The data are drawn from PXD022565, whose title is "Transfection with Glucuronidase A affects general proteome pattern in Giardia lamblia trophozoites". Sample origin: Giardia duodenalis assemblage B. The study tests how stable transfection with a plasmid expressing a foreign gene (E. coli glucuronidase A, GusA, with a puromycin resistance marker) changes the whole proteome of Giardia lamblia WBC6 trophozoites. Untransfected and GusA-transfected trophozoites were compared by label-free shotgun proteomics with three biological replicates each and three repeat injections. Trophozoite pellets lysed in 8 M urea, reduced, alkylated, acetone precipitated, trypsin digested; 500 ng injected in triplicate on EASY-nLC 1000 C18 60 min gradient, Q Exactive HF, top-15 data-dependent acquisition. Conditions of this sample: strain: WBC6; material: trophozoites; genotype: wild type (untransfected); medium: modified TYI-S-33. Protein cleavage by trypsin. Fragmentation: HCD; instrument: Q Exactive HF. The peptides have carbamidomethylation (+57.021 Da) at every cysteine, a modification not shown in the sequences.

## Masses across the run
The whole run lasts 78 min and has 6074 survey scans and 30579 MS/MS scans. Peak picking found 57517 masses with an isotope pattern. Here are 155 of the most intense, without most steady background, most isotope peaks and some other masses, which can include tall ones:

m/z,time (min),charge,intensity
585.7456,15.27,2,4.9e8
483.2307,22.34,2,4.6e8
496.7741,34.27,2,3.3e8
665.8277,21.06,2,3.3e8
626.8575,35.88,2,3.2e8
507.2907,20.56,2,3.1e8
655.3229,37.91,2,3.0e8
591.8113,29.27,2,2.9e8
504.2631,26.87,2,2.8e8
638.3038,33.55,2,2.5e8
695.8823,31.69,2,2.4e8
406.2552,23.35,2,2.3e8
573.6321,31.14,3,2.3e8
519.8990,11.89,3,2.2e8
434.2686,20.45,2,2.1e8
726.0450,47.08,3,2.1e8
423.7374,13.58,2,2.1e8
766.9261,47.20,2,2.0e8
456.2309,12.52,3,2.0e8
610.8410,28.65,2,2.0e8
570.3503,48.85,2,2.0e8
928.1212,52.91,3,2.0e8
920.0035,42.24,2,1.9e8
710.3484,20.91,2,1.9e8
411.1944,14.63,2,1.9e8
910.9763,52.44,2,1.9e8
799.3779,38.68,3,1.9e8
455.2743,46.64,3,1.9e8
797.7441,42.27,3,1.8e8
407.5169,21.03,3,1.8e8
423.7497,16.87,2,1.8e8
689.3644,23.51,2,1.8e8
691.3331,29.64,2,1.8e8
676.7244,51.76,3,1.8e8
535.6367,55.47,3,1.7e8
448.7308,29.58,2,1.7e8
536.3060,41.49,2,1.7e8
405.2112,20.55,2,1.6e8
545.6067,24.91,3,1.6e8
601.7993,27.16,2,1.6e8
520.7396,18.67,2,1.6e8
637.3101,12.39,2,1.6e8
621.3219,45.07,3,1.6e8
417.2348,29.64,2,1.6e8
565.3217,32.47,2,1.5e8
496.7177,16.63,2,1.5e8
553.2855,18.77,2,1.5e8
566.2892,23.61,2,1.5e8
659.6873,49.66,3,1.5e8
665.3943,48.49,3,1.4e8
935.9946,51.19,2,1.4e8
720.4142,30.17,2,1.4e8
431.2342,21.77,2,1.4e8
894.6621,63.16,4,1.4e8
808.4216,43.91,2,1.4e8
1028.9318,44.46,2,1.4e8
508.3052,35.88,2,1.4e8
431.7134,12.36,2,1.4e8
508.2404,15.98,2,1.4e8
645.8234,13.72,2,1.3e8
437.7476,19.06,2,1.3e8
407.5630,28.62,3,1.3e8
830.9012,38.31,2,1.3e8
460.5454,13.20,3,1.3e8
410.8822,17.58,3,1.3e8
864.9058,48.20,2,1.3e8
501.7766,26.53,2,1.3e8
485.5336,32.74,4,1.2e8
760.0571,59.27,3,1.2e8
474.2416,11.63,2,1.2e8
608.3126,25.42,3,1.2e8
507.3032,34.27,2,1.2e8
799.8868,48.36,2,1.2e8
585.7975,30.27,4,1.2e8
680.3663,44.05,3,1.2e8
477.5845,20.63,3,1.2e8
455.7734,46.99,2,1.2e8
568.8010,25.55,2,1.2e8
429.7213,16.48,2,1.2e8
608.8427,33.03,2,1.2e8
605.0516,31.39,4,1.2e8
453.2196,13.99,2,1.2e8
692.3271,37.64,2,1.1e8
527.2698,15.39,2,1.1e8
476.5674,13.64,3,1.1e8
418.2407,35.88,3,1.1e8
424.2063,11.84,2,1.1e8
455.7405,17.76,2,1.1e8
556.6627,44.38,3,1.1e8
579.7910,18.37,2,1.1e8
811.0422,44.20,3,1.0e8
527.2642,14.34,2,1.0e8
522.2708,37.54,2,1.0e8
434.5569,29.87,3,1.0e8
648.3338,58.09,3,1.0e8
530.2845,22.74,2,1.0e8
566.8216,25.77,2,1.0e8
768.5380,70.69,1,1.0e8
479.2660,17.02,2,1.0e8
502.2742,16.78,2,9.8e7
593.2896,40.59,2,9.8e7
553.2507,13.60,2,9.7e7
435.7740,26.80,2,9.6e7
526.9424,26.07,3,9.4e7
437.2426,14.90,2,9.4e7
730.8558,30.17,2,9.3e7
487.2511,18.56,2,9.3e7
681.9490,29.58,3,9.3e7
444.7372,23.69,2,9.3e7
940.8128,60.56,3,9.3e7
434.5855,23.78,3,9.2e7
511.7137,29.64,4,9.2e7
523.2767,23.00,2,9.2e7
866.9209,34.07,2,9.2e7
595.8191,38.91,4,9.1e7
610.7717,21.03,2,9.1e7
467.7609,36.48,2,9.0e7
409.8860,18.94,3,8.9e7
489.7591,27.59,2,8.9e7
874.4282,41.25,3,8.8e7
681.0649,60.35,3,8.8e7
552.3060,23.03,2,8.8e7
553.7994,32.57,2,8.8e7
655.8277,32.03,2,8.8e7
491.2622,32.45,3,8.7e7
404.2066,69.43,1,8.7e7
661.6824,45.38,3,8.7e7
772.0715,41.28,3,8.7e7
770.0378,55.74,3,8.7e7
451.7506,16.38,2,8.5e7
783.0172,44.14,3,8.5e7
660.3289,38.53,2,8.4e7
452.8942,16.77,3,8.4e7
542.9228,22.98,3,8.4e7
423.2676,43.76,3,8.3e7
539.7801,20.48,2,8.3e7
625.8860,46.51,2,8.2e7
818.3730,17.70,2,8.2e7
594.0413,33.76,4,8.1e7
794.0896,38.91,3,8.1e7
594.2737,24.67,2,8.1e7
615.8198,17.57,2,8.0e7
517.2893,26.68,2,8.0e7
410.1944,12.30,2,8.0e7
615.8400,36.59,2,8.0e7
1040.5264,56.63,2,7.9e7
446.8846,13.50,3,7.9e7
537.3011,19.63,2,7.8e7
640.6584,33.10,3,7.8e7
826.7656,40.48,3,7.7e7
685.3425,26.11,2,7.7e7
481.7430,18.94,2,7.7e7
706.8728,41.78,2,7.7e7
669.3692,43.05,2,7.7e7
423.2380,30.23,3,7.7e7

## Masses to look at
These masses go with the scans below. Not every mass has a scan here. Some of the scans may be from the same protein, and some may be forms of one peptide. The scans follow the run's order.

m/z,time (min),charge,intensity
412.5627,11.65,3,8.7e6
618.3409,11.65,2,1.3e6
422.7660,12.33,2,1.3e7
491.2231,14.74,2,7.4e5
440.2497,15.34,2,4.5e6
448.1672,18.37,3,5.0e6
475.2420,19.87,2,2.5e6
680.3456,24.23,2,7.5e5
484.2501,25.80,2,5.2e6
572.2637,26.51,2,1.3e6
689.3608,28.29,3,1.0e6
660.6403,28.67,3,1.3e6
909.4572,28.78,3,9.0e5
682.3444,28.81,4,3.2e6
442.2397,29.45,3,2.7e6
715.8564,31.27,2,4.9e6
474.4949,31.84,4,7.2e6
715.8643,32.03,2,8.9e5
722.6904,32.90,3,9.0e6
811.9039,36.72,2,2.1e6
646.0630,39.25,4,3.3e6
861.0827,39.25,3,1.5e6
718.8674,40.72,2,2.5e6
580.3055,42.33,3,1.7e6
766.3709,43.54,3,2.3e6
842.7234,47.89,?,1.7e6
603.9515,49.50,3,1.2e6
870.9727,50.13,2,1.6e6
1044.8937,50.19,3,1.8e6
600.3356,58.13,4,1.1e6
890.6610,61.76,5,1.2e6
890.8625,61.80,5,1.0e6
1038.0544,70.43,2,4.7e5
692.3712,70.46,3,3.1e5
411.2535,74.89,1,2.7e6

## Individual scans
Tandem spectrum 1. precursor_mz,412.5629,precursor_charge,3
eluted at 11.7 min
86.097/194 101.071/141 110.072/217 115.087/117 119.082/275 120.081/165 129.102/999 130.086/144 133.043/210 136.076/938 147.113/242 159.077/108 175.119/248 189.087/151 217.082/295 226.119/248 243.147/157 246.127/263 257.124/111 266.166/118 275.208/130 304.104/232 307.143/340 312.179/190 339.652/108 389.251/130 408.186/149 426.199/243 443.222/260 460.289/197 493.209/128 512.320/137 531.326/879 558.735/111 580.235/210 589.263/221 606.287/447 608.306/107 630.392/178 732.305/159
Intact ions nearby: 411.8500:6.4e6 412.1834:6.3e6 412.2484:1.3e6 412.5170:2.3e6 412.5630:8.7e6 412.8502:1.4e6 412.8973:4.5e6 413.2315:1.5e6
Candidate: KDAQYVAANKK - high, 95%
Ions assigned:
101.071 → Imm-Q
129.102 → y1-H2O
130.086 → y1-NH3
136.076 → Imm-Y
147.113 → y1
226.119 → b2-H2O
243.147 → internal NK
257.124 → internal AAN
266.166 → y5++
275.208 → y2
389.251 → y3
426.199 → b4-NH3
443.222 → b4
460.289 → y4
531.326 → y5
589.263 → b5-NH3
606.287 → b5
630.392 → y6

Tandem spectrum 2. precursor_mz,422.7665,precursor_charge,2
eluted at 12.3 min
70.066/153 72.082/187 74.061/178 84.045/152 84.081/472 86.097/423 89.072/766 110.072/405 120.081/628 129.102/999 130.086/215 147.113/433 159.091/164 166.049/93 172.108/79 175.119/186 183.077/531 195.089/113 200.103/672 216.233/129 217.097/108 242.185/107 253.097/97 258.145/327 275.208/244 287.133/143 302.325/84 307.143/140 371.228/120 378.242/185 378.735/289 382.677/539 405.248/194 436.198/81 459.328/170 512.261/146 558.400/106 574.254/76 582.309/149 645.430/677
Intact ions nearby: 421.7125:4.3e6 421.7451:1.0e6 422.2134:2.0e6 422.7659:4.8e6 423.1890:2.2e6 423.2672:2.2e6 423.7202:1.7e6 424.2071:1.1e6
Candidate: AQSVALKK - very high, 99%
Ions assigned:
72.082 → Imm-V
84.045 → Imm-Q-NH3
84.081 → Imm-K-NH3
86.097 → Imm-L/I
129.102 → y1-H2O
130.086 → y1-NH3
147.113 → y1
172.108 → a2
183.077 → b2-NH3
200.103 → b2
258.145 → internal SVA
275.208 → y2
287.133 → b3
371.228 → internal SVAL
378.242 → y7-H2O++
378.735 → y7-NH3++
459.328 → y4
558.400 → y5
645.430 → y6

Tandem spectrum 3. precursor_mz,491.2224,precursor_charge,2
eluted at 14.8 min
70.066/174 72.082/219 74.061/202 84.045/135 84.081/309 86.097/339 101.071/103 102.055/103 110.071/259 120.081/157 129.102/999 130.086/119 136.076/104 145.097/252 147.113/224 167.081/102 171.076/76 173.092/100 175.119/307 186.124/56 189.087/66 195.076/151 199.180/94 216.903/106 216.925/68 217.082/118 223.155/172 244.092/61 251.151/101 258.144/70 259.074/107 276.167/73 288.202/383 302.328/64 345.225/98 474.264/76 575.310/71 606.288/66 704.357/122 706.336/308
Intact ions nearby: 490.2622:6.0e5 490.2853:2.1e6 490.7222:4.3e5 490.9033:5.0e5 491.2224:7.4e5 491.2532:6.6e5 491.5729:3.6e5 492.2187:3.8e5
Candidate: not identified

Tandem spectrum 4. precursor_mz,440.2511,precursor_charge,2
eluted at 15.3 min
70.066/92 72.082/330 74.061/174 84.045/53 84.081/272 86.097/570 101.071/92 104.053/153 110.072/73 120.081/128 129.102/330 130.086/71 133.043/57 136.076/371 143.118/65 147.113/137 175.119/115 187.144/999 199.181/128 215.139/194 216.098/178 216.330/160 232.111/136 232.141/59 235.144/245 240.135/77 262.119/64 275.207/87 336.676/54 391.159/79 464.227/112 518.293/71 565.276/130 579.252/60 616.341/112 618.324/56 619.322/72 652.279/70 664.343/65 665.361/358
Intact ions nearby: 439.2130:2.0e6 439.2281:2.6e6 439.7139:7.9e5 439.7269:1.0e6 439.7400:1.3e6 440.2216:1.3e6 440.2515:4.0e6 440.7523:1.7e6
Candidate: TLFNEKK - very high, 98%
Ions assigned:
74.061 → a1
84.045 → Imm-E-H2O
84.081 → Imm-K-NH3
86.097 → Imm-L/I
120.081 → Imm-F
129.102 → y1-H2O
130.086 → y1-NH3
147.113 → y1
187.144 → a2
215.139 → b2
262.119 → internal FN
275.207 → y2
391.159 → internal FNE
518.293 → y4
665.361 → y5

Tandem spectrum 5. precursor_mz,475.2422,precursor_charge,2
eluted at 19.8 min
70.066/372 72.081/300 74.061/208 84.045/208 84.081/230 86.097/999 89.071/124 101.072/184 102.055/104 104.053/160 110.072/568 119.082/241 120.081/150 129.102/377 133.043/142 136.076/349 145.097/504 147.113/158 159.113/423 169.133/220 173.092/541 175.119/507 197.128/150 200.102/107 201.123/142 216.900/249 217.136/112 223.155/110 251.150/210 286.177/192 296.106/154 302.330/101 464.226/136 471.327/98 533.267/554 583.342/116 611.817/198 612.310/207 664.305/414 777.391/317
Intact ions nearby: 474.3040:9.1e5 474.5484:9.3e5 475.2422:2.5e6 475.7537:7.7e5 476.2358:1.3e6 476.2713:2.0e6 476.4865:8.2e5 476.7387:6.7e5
Candidate: TALMSAAER - very high, 99%
Protein: Protein 21.1 (QR46_4074, A0A132NPC4)
Ions assigned:
74.061 → a1
84.045 → Imm-E-H2O
86.097 → Imm-L/I
102.055 → Imm-E
104.053 → Imm-M
145.097 → a2
173.092 → b2
175.119 → y1
286.177 → b3
533.267 → y5
664.305 → y6
777.391 → y7

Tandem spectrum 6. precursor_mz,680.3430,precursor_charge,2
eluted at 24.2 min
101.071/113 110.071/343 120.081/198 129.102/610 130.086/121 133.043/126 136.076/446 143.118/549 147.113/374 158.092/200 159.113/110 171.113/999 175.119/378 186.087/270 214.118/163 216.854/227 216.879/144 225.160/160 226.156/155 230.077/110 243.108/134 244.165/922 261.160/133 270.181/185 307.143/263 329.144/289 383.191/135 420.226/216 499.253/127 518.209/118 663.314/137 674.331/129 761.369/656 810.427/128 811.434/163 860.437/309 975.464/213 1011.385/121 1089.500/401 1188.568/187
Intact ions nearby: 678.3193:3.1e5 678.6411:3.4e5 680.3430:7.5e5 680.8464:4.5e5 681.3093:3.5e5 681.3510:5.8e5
Candidate: VAVNDVSSDEVPK picked at isotope +1 - very high, 99%
Ions assigned:
129.102 → y1-H2O
130.086 → y1-NH3
143.118 → a2
147.113 → y1
171.113 → b2
214.118 → internal VN
226.156 → y2-H2O
230.077 → internal ND
244.165 → y2
270.181 → b3
329.144 → internal VND
499.253 → b5
674.331 → y6
761.369 → y7
860.437 → y8
975.464 → y9
1089.500 → y10
1188.568 → y11

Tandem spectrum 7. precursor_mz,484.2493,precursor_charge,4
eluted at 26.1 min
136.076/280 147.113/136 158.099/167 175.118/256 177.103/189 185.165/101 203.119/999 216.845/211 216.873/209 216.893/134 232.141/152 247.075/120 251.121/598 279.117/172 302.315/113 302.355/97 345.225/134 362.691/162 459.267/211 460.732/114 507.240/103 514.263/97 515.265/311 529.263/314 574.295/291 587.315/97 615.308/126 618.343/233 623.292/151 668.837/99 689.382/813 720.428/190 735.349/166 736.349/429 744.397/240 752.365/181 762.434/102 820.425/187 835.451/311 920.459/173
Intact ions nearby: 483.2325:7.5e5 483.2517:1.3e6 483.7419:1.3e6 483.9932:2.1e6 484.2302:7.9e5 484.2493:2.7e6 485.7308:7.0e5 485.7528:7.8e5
Candidate: DRIETHPAHMGLDNLGR picked at isotope +2 - high, 90%
Ions assigned:
175.118 → y1
232.141 → y2
345.225 → y3
459.267 → y4
460.732 → b8++
514.263 → b4
515.265 → b4 isotope
529.263 → b9++
574.295 → y5
587.315 → a5
615.308 → b5
623.292 → b11++
735.349 → b6-NH3
736.349 → b6-NH3 isotope
744.397 → y7
752.365 → b6
920.459 → b8

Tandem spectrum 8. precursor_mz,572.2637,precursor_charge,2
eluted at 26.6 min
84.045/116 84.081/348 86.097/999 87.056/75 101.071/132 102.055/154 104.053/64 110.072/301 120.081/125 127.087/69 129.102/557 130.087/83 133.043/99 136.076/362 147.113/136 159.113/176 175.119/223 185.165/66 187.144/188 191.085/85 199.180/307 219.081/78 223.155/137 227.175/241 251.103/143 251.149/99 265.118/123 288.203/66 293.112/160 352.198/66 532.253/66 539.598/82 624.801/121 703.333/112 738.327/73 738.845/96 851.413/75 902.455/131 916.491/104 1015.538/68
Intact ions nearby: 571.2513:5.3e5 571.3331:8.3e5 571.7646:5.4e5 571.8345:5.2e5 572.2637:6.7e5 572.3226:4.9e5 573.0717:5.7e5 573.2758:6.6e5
Candidate: YEILGCTCK - high, 90%
Ions assigned:
84.045 → Imm-E-H2O
84.081 → Imm-K-NH3
86.097 → Imm-L/I
102.055 → Imm-E
129.102 → y1-H2O
130.087 → y1-NH3
133.043 → Imm-C(cam)
136.076 → Imm-Y
147.113 → y1
265.118 → a2
293.112 → b2
738.327 → y6
851.413 → y7

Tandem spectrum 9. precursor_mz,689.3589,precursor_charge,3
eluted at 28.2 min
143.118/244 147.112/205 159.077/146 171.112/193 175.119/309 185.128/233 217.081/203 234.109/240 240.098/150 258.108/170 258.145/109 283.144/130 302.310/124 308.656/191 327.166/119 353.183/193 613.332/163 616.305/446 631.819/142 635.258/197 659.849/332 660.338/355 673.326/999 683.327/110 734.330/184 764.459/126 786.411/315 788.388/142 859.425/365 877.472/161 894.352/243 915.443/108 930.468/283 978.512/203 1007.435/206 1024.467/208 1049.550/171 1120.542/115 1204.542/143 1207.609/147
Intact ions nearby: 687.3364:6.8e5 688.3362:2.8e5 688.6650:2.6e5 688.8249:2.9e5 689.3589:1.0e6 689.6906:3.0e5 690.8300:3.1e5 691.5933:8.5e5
Candidate: KLPASAPVSANDELGPGDTAR - high, 90%
Ions assigned:
175.119 → y1
258.145 → internal VSA
308.656 → y6++
327.166 → internal PASA
616.305 → y6
631.819 → b13-H2O++
673.326 → y7
764.459 → b8
786.411 → y8
915.443 → y9
Probably mixed in: TDLVTHNDQLAAQNEELR [z=3] - b2 217.081, y6 788.388, y7 859.425, y8 930.468, b9 1024.467

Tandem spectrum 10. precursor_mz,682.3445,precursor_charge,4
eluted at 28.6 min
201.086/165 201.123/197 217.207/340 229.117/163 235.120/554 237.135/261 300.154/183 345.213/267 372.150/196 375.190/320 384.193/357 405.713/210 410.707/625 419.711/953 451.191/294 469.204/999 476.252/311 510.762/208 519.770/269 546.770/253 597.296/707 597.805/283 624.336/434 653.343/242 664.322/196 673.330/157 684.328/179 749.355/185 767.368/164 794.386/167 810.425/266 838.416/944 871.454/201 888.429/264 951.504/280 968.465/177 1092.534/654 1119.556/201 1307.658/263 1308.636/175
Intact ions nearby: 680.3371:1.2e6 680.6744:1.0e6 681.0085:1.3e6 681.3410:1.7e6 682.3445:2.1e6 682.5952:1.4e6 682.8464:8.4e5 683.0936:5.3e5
Candidate: HREVTGSALSTSASLHPPTASAVPHSE - high, 90%
Ions assigned:
201.123 → internal VT
229.117 → internal EV
235.120 → internal HP
372.150 → y3
375.190 → b7-H2O++
384.193 → b7++
410.707 → b8-H2O++
419.711 → b8++
451.191 → y4-H2O
469.204 → y4
476.252 → b9++
510.762 → b10-H2O++
519.770 → b10++
546.770 → y11++
684.328 → b14-NH3++
794.386 → y16++
810.425 → a8
838.416 → b8
888.429 → y18++
951.504 → b9
1092.534 → y11

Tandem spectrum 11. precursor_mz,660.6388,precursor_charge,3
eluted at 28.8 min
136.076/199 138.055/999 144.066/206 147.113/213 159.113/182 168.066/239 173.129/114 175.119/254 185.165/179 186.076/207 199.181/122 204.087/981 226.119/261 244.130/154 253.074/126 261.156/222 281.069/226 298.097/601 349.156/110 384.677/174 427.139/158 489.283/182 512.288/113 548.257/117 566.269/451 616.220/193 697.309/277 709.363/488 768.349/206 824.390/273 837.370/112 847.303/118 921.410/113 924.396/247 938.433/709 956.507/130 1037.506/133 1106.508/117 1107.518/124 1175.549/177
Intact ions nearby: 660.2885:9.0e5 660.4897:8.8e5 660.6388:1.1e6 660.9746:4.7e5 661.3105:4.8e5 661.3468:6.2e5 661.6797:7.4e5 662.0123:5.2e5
Candidate: HLGGNSMASSVNDGYNSLR picked at isotope +1 - very high, 99%
Ions assigned:
136.076 → Imm-Y
175.119 → y1
349.156 → b7++
384.677 → b8++
489.283 → y4
548.257 → b6-H2O
566.269 → b6
697.309 → b7
709.363 → y6
768.349 → b8
824.390 → y7
837.370 → b9-H2O
924.396 → b10-H2O
938.433 → y8
1037.506 → y9

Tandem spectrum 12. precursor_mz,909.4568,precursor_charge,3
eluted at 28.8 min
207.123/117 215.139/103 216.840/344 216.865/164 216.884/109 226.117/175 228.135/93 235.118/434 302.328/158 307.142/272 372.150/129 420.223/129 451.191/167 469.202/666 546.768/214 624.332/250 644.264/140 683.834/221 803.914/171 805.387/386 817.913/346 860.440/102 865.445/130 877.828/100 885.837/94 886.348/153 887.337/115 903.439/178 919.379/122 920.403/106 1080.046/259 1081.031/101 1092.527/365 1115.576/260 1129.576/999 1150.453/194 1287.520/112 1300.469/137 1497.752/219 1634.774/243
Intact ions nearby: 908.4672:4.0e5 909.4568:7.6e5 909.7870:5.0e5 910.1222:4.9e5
Same neutral mass as scan 10, at another charge and at about the same time. Shared peaks include that scan's y3, y4, y11 and y11++.
Candidate: HREVTGSALSTSASLHPPTASAVPHSE - low, 60%
Ions assigned:
207.123 → internal HP-CO
235.118 → internal HP
372.150 → y3
451.191 → y4-H2O
469.202 → y4
546.768 → y11++
683.834 → b14-H2O++
817.913 → b16++
903.439 → parent-H2O+++
1080.046 → b22++
1092.527 → y11
1129.576 → b23++
1497.752 → b15

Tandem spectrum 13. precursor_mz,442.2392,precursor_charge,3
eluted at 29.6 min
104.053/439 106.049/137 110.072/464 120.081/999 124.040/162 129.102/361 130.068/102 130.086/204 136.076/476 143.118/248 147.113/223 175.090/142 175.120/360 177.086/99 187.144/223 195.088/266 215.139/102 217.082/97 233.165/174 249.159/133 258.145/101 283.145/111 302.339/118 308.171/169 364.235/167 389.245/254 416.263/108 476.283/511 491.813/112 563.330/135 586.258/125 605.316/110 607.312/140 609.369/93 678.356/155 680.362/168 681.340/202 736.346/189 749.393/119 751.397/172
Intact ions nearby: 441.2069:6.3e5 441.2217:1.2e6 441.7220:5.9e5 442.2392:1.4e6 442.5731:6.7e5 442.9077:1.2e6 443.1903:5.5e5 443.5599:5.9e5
Candidate: LLHPDCLSTIR - very high, 99%
Ions assigned:
110.072 → Imm-H
175.120 → y1
364.235 → b3
389.245 → y3
476.283 → y4
736.346 → b6
749.393 → y6

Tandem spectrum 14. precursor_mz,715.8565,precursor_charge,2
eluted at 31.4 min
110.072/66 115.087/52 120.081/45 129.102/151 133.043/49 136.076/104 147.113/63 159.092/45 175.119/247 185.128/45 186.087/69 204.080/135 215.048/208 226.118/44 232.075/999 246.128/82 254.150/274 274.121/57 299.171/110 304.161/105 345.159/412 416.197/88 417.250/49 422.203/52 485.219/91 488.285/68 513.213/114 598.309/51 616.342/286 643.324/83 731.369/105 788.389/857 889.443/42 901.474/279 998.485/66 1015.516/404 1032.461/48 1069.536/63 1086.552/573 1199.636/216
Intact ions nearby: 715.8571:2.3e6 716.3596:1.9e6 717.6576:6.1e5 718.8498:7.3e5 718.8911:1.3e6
Candidate: ACIANLGDQAIER - very high, 99%
Ions assigned:
133.043 → Imm-C(cam)
175.119 → y1
185.128 → internal IA
186.087 → internal AN
204.080 → a2
232.075 → b2
246.128 → internal CI-CO
274.121 → internal CI
299.171 → internal IAN
304.161 → y2
345.159 → b3
416.197 → b4
417.250 → y3
488.285 → y4
513.213 → b5-NH3
616.342 → y5
643.324 → b6
731.369 → y6
788.389 → y7
901.474 → y8
998.485 → y9-NH3
1015.516 → y9
1069.536 → y10-NH3
1086.552 → y10
1199.636 → y11

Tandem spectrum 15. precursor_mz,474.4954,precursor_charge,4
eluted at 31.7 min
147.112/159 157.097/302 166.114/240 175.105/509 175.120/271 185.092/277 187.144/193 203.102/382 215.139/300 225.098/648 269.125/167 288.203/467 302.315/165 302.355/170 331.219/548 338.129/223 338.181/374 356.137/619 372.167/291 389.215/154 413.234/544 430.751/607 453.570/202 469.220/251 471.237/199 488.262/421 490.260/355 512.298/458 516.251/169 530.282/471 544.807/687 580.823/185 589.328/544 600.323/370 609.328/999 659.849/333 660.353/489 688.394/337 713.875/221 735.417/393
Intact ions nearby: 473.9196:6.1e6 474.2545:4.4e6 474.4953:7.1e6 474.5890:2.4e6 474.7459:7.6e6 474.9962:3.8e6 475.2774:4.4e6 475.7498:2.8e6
Candidate: MSHLPNGVSFHVVTNQK - very high, 99%
Ions assigned:
147.112 → y1
269.125 → internal PNG
338.129 → b3-H2O
338.181 → internal SHL
356.137 → b3
372.167 → internal SFH
389.215 → y3
413.234 → y7++
469.220 → b4
471.237 → internal VSFH
490.260 → y4
530.282 → y9++
589.328 → y5
688.394 → y6
713.875 → y13++

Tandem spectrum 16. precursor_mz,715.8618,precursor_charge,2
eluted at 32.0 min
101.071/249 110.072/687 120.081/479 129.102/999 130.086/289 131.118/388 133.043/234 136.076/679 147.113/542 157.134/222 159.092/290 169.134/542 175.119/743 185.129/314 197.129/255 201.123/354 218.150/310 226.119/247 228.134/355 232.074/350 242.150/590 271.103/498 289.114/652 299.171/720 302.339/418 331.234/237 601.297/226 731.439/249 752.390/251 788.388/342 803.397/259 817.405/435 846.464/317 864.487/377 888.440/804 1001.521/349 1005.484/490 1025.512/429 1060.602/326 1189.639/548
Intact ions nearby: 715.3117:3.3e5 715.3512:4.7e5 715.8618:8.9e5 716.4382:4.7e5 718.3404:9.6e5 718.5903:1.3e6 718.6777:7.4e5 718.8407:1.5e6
Same precursor as scan 14. Recurring here: scan 14's b2, y1 and y7.
Candidate: ACIANLGDQAIER - high, 90%
Ions assigned:
101.071 → Imm-Q
133.043 → Imm-C(cam)
175.119 → y1
232.074 → b2
788.388 → y7

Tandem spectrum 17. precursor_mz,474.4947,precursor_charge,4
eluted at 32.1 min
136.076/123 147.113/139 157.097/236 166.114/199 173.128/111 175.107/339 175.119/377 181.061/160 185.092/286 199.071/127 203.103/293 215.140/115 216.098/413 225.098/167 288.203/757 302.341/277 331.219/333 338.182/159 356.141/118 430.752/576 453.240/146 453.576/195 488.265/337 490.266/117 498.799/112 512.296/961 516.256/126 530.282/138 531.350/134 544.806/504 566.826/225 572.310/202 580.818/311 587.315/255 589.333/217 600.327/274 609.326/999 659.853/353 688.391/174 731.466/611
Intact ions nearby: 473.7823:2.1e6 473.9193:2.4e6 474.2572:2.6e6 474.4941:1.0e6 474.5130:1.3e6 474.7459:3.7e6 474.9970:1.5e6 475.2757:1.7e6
The same precursor as scan 15 and at about the same time. The peaks in common include that scan's b3, y1, y4, y5, y6 and y9++.
Candidate: MSHLPNGVSFHVVTNQK - high, 90%
Ions assigned:
147.113 → y1
356.141 → b3
490.266 → y4
530.282 → y9++
572.310 → y5-NH3
589.333 → y5
688.391 → y6

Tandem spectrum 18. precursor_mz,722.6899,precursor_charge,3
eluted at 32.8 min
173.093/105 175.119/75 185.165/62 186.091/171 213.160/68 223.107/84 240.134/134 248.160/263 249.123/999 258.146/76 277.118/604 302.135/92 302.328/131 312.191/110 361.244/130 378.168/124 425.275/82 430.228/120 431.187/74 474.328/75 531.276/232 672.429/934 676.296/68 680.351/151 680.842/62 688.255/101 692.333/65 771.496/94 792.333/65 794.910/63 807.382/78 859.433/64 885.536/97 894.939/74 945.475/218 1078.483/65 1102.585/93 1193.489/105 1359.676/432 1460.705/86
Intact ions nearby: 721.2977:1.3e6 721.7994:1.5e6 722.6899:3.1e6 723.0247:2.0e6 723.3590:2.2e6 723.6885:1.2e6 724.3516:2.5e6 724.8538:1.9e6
Candidate: FETAEKTPCGCNVPTLITK - very high, 99%
Ions assigned:
173.093 → internal TA
240.134 → internal EK-H2O
248.160 → y2
249.123 → a2
258.146 → internal EK
277.118 → b2
302.135 → internal ETA
312.191 → internal PTL
361.244 → y3
378.168 → b3
425.275 → internal PTLI
430.228 → internal TAEK
431.187 → b4-H2O
474.328 → y4
672.429 → y6
688.255 → internal PCGCNV
771.496 → y7
794.910 → y14++
807.382 → b7
859.433 → y15++
885.536 → y8
945.475 → y17++
1102.585 → y10
1359.676 → y12

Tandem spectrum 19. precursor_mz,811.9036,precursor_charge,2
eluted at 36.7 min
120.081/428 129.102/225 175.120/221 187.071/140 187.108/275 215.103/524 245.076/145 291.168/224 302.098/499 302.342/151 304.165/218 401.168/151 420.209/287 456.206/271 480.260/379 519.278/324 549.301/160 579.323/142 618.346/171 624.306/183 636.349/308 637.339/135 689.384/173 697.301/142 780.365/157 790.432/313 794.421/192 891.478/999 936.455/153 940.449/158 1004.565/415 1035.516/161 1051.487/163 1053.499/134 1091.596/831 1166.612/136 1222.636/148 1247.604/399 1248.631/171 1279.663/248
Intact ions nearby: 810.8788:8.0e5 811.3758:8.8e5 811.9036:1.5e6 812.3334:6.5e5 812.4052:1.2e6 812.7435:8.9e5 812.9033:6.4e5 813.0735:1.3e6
Candidate: VDEGMSITTAVVEGSK - very high, 99%
Ions assigned:
129.102 → y1-H2O
187.071 → internal EG
187.108 → a2
215.103 → b2
245.076 → internal DE
291.168 → y3
302.098 → internal DEG
401.168 → b4
420.209 → y4
519.278 → y5
618.346 → y6
689.384 → y7
790.432 → y8
891.478 → y9
1004.565 → y10
1091.596 → y11
1222.636 → y12
1279.663 → y13

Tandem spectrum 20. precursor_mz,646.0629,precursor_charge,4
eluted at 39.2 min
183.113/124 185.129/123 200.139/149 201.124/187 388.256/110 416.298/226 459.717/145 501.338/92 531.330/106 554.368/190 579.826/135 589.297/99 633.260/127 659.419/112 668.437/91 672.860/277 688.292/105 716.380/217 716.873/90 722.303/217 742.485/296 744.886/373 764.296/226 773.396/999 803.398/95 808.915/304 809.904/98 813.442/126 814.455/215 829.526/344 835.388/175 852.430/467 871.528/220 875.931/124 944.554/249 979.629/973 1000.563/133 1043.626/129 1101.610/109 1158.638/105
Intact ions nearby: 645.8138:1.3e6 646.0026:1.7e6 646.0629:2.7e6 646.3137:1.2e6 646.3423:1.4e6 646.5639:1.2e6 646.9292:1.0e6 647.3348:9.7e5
Candidate: LSDMEGMLSAGGSGEDVDGLKDKIR picked at isotope +1 - very high, 99%
Ions assigned:
183.113 → b2-H2O
200.139 → y3-NH3++
201.124 → b2
416.298 → y3
531.330 → y4
579.826 → y10++
633.260 → b6
659.419 → y5
672.860 → y12++
716.380 → y13++
744.886 → y14++
764.296 → b7
773.396 → y15++
808.915 → y16++
829.526 → y7
852.430 → y17++
944.554 → y8
1043.626 → y9
1158.638 → y10

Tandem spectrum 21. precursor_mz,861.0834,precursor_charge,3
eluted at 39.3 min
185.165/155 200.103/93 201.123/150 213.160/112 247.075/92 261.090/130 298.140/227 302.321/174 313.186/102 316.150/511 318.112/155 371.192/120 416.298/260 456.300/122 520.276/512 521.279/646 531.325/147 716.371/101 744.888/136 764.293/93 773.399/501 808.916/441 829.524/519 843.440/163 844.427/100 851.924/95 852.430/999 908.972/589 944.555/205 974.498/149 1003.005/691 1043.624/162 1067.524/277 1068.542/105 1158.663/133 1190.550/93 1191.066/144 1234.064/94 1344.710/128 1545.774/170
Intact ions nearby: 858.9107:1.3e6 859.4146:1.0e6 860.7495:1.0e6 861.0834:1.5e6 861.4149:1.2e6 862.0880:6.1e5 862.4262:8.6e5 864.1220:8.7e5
Candidate: LSDMEGMLSAGGSGEDVDGLKDKIR picked at isotope +1 - very high, 99%
Ions assigned:
201.123 → b2
247.075 → internal DM
261.090 → internal ME
298.140 → b3-H2O
316.150 → b3
318.112 → internal MEG
416.298 → y3
531.325 → y4
716.371 → y13++
744.888 → y14++
764.293 → b7
773.399 → y15++
808.916 → y16++
829.524 → y7
852.430 → y17++
908.972 → y18++
944.555 → y8
974.498 → y19++
1003.005 → y20++
1043.624 → y9
1067.524 → y21++
1190.550 → y23++
1234.064 → y24++
1344.710 → y12
1545.774 → y15

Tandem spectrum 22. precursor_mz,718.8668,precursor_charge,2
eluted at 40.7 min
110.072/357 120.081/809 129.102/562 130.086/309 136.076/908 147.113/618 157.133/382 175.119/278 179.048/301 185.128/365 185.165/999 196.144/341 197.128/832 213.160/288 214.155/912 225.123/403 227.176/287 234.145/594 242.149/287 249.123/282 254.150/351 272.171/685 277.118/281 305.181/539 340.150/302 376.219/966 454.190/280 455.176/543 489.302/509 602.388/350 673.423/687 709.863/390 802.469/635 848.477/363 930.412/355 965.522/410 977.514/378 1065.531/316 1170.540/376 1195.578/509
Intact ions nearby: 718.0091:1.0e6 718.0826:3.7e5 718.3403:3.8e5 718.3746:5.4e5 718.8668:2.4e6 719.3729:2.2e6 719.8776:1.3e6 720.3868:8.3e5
Candidate: QLDDYEALIAASK - very high, 99%
Ions assigned:
129.102 → y1-H2O
130.086 → y1-NH3
136.076 → Imm-Y
147.113 → y1
157.133 → internal AL-CO
185.128 → internal AL
214.155 → a2
225.123 → b2-NH3
227.176 → internal LI
234.145 → y2
242.149 → b2
305.181 → y3
340.150 → b3-NH3
376.219 → y4
454.190 → b4-H2O
455.176 → b4-NH3
489.302 → y5
602.388 → y6
673.423 → y7
709.863 → parent-H2O++
802.469 → y8
930.412 → b8-H2O
965.522 → y9
1195.578 → y11

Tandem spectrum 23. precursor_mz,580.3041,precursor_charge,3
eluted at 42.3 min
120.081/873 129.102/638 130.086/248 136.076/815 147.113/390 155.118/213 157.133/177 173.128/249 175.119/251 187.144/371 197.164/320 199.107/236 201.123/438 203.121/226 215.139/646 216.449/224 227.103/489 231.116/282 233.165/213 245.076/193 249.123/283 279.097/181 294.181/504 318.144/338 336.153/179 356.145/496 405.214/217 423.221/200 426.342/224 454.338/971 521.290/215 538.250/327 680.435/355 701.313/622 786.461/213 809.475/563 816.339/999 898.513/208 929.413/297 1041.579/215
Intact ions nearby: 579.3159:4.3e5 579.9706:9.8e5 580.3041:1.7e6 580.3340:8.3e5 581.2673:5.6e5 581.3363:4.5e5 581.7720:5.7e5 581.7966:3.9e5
Candidate: KIVIPEELDYDEFK picked at isotope +1 - very high, 99%
Protein: Dynein light chain/calcium binding motif EF-hand protein (QR46_2525, A0A132NTX5)
Ions assigned:
120.081 → Imm-F
129.102 → y1-H2O
130.086 → y1-NH3
136.076 → Imm-Y
147.113 → y1
199.107 → internal PE-CO
227.103 → internal PE
245.076 → internal DE
279.097 → internal DY
294.181 → y2
356.145 → internal PEE
405.214 → y3-H2O
423.221 → y3
426.342 → a4
454.338 → b4
538.250 → y4
680.435 → b6
701.313 → y5
809.475 → b7
816.339 → y6

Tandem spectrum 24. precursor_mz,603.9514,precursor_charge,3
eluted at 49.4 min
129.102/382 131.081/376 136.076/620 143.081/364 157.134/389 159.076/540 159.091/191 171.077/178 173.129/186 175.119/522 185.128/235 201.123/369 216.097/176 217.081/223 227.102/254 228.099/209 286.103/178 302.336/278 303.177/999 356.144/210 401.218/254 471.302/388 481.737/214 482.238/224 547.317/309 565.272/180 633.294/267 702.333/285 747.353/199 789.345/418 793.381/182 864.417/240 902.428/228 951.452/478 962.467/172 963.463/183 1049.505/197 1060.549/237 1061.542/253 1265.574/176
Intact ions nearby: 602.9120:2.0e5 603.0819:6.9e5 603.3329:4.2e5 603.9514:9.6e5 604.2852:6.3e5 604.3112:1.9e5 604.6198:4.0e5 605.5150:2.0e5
Candidate: TGSADLSEFLSHFDQR - very high, 99%
Ions assigned:
131.081 → a2
159.076 → b2
175.119 → y1
216.097 → internal GSA
228.099 → b3-H2O
303.177 → y2
565.272 → y4
633.294 → y10++
702.333 → y5
747.353 → y12++
1049.505 → y8

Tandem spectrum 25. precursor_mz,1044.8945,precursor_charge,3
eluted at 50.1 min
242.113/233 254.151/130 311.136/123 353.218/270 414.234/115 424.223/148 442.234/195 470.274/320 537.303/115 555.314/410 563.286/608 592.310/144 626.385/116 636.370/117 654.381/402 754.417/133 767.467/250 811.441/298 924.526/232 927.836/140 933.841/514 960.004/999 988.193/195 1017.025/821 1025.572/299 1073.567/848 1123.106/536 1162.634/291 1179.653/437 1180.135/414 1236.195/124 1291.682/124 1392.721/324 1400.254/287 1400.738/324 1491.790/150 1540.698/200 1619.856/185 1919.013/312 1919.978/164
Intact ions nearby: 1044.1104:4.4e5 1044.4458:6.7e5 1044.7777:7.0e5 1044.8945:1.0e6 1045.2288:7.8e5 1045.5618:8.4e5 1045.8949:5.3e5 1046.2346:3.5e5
Candidate: GLYPGSSLLVINPTTGAVTEHTLGGQVPTPR - very high, 99%
Ions assigned:
242.113 → internal PGS
470.274 → y4
555.314 → internal PGSSLL
754.417 → y7
811.441 → y8
924.526 → y9
933.841 → y28+++
960.004 → y19++
988.193 → y29+++
1017.025 → y20++
1025.572 → y10
1073.567 → y21++
1123.106 → y22++
1162.634 → y11
1179.653 → y23++
1236.195 → y24++
1291.682 → y12
1392.721 → y13
1400.254 → y28++
1491.790 → y14
1619.856 → y16
1919.013 → y19

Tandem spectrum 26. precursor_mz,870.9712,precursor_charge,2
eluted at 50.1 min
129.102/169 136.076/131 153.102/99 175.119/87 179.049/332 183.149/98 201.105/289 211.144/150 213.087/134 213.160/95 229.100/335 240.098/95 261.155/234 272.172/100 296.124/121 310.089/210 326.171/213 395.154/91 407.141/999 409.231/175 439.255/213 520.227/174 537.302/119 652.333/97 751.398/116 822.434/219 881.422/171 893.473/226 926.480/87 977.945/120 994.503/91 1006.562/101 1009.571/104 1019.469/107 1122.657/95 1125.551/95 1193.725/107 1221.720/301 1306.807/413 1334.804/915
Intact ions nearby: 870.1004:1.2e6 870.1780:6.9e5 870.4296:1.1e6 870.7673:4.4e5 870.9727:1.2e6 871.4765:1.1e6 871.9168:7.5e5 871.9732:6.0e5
Candidate: VLLAETRPELVLPMC - very high, 99%
Protein: Dynein light chain/calcium binding motif EF-hand protein (QR46_2525, A0A132NTX5)
Ions assigned:
179.049 → y1
183.149 → internal LP-CO
201.105 → internal PM-CO
211.144 → internal LP
213.160 → b2
229.100 → internal PM
310.089 → y2
407.141 → y3
439.255 → internal PELV
520.227 → y4
1009.571 → b9
1122.657 → b10
1193.725 → a11
1221.720 → b11
1306.807 → a12
1334.804 → b12
Probably mixed in: QEATLTNPDNLTALMIAAQSDHPR [z=3] - y1 175.119, y2 272.172, y3 409.231, y8 881.422, y9 994.503, y10 1125.551

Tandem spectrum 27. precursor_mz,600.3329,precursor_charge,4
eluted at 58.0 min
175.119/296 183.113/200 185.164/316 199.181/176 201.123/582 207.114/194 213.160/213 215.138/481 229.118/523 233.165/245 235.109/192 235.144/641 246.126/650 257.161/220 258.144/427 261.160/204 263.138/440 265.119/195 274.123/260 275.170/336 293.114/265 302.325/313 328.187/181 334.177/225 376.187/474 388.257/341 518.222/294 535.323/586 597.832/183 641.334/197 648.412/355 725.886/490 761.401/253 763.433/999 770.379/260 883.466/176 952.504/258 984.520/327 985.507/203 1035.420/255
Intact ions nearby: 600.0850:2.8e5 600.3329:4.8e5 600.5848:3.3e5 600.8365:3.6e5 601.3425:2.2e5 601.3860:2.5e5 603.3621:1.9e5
Candidate: VYAAQHKPDIVIDAIDLFIQK picked at isotope +1 - high, 90%
Ions assigned:
235.144 → a2
257.161 → y2-H2O
258.144 → y2-NH3
263.138 → b2
275.170 → y2
328.187 → internal DIV
334.177 → b3
376.187 → internal DLF
388.257 → y3
535.323 → y4
648.412 → y5
725.886 → b13++
761.401 → b14++
763.433 → y6

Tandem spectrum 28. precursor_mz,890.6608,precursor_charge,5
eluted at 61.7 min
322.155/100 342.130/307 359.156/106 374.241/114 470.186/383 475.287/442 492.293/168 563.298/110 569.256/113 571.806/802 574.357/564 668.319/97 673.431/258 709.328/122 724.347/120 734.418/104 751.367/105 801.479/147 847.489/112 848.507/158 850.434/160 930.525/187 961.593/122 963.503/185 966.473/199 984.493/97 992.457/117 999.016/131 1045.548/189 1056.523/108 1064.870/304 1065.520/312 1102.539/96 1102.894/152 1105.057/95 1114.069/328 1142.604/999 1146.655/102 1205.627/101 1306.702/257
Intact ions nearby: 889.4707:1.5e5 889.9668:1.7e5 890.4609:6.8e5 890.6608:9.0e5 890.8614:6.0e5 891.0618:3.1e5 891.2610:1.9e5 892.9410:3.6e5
Candidate: WYSYHAALATDLLLVHAATEKPYGFMIEIPDEQVVTVQK picked at isotope +2 - high, 90%
Ions assigned:
322.155 → a2
342.130 → internal PDE
374.241 → y3
470.186 → internal PDEQ
475.287 → y4
563.298 → y10-NH3++
569.256 → internal PDEQV
571.806 → y10++
574.357 → y5
673.431 → y6
801.479 → y7
850.434 → b15-H2O++
930.525 → y8
963.503 → b17++
992.457 → b8
999.016 → b18++
1045.548 → y9
1064.870 → b28+++
1105.057 → b20-H2O++
1114.069 → b20++
1142.604 → y10

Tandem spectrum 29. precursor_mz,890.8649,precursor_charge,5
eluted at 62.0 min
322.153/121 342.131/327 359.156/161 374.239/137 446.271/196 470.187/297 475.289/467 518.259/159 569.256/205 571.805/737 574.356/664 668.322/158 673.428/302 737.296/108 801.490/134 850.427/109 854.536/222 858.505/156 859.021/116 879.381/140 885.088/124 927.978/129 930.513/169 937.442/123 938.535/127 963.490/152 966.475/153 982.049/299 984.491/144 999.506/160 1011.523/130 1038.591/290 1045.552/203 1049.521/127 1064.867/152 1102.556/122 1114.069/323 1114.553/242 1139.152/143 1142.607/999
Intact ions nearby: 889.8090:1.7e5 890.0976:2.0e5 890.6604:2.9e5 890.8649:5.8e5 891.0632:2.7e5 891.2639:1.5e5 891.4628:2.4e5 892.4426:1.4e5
Candidate: WYSYHAALATDLLLVHAATEKPYGFMIEIPDEQVVTVQK picked at isotope +3 - high, 90%
Ions assigned:
322.153 → a2
342.131 → internal PDE
374.239 → y3
470.187 → internal PDEQ
475.289 → y4
518.259 → internal EKPY
569.256 → internal PDEQV
571.805 → y10++
574.356 → y5
668.322 → internal PDEQVV
673.428 → y6
737.296 → b5
801.490 → y7
879.381 → b7
927.978 → b16++
930.513 → y8
963.490 → b17++
1045.552 → y9
1049.521 → b19++
1064.867 → b28+++
1102.556 → b29+++
1114.069 → b20++
1142.607 → y10

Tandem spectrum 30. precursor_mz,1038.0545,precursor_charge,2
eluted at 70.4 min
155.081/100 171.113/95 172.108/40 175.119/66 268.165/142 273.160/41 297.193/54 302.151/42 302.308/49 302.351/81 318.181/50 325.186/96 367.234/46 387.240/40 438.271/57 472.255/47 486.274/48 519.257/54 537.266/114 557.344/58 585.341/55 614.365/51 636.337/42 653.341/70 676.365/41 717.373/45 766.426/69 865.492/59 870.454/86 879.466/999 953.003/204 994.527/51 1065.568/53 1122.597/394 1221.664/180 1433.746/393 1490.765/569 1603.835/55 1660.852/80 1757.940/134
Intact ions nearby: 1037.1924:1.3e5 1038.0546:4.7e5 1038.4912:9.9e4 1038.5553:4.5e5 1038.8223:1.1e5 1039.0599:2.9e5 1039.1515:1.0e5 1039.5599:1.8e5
Candidate: VAFPGLGPDVGAEVLSMFLR - very high, 99%
Ions assigned:
155.081 → internal PG
171.113 → b2
175.119 → y1
268.165 → internal PGL
302.151 → internal FPG
318.181 → b3
325.186 → internal PGLG
472.255 → b5
537.266 → internal PGLGPD
557.344 → a6
585.341 → b6
653.341 → y5
717.373 → y13++
766.426 → y6
865.492 → y7
870.454 → y17-H2O++
879.466 → y17++
953.003 → y18++
994.527 → y8
1065.568 → y9
1122.597 → y10
1221.664 → y11
1433.746 → y13
1490.765 → y14
1603.835 → y15
1660.852 → y16
1757.940 → y17

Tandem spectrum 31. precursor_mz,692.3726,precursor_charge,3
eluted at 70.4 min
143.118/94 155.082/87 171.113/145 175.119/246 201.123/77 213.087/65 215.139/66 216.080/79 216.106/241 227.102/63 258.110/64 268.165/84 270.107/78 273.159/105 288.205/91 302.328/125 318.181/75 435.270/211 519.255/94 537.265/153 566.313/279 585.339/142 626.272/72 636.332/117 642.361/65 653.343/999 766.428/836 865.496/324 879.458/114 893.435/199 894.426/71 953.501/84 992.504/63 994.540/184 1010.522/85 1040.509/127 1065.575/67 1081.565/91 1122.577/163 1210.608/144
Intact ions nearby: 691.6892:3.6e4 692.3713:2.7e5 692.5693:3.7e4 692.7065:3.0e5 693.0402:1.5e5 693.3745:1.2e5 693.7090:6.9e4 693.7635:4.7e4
The same neutral mass as scan 30, at another charge and at about the same time. Shared peaks include scan 30's b6, y1, y5, y6, y7, y8, y9 and y17++.
Candidate: VAFPGLGPDVGAEVLSMFLR - very high, 99%
Ions assigned:
143.118 → a2
155.082 → internal PG
171.113 → b2
175.119 → y1
201.123 → internal LS
213.087 → internal PD
258.110 → internal GAE
268.165 → internal PGL
270.107 → internal GPD
288.205 → y2
318.181 → b3
435.270 → y3
537.265 → internal PGLGPD
566.313 → y4
585.339 → b6
642.361 → b7
653.343 → y5
766.428 → y6
865.496 → y7
879.458 → y17++
953.501 → b10
994.540 → y8
1010.522 → b11
1065.575 → y9
1081.565 → b12
1210.608 → b13

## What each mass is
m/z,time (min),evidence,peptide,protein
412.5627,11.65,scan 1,KDAQYVAANKK,-
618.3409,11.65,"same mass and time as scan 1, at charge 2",KDAQYVAANKK,-
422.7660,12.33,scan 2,AQSVALKK,-
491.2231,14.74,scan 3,unassigned,-
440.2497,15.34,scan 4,TLFNEKK,-
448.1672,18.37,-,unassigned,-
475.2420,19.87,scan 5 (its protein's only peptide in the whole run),TALMSAAER,Protein 21.1 (A0A132NPC4) (rests on one peptide)
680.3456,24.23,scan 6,VAVNDVSSDEVPK picked at isotope +1,-
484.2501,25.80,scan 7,DRIETHPAHMGLDNLGR picked at isotope +2,-
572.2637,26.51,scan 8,YEILGCTCK,-
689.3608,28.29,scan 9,KLPASAPVSANDELGPGDTAR,-
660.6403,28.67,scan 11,HLGGNSMASSVNDGYNSLR picked at isotope +1,-
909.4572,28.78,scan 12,HREVTGSALSTSASLHPPTASAVPHSE (uncertain),-
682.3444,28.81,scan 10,HREVTGSALSTSASLHPPTASAVPHSE,-
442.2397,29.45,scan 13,LLHPDCLSTIR,-
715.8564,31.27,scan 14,ACIANLGDQAIER,-
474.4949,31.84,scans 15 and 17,MSHLPNGVSFHVVTNQK,-
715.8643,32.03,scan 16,ACIANLGDQAIER,-
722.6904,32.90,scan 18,FETAEKTPCGCNVPTLITK,-
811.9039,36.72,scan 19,VDEGMSITTAVVEGSK,-
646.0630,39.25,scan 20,LSDMEGMLSAGGSGEDVDGLKDKIR picked at isotope +1,-
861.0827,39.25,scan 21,LSDMEGMLSAGGSGEDVDGLKDKIR picked at isotope +1,-
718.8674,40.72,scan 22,QLDDYEALIAASK,-
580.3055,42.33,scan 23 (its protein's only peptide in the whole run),KIVIPEELDYDEFK picked at isotope +1,Dynein light chain/calcium binding motif EF-hand protein (A0A132NTX5) (rests on one peptide)
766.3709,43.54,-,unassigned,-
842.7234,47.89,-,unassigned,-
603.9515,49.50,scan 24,TGSADLSEFLSHFDQR,-
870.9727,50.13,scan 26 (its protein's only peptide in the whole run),VLLAETRPELVLPMC,Dynein light chain/calcium binding motif EF-hand protein (A0A132NTX5) (rests on one peptide)
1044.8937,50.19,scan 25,GLYPGSSLLVINPTTGAVTEHTLGGQVPTPR,-
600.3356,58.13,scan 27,VYAAQHKPDIVIDAIDLFIQK picked at isotope +1,-
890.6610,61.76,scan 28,WYSYHAALATDLLLVHAATEKPYGFMIEIPDEQVVTVQK picked at isotope +2,-
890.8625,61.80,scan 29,WYSYHAALATDLLLVHAATEKPYGFMIEIPDEQVVTVQK picked at isotope +3,-
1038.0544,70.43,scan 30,VAFPGLGPDVGAEVLSMFLR,-
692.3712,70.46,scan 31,VAFPGLGPDVGAEVLSMFLR,-
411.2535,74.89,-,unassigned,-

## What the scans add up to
- Scans 23 and 26: 2 peptides of Dynein light chain/calcium binding motif EF-hand protein (QR46_2525, A0A132NTX5). These scans cover residues 142-170 of its 170 residues.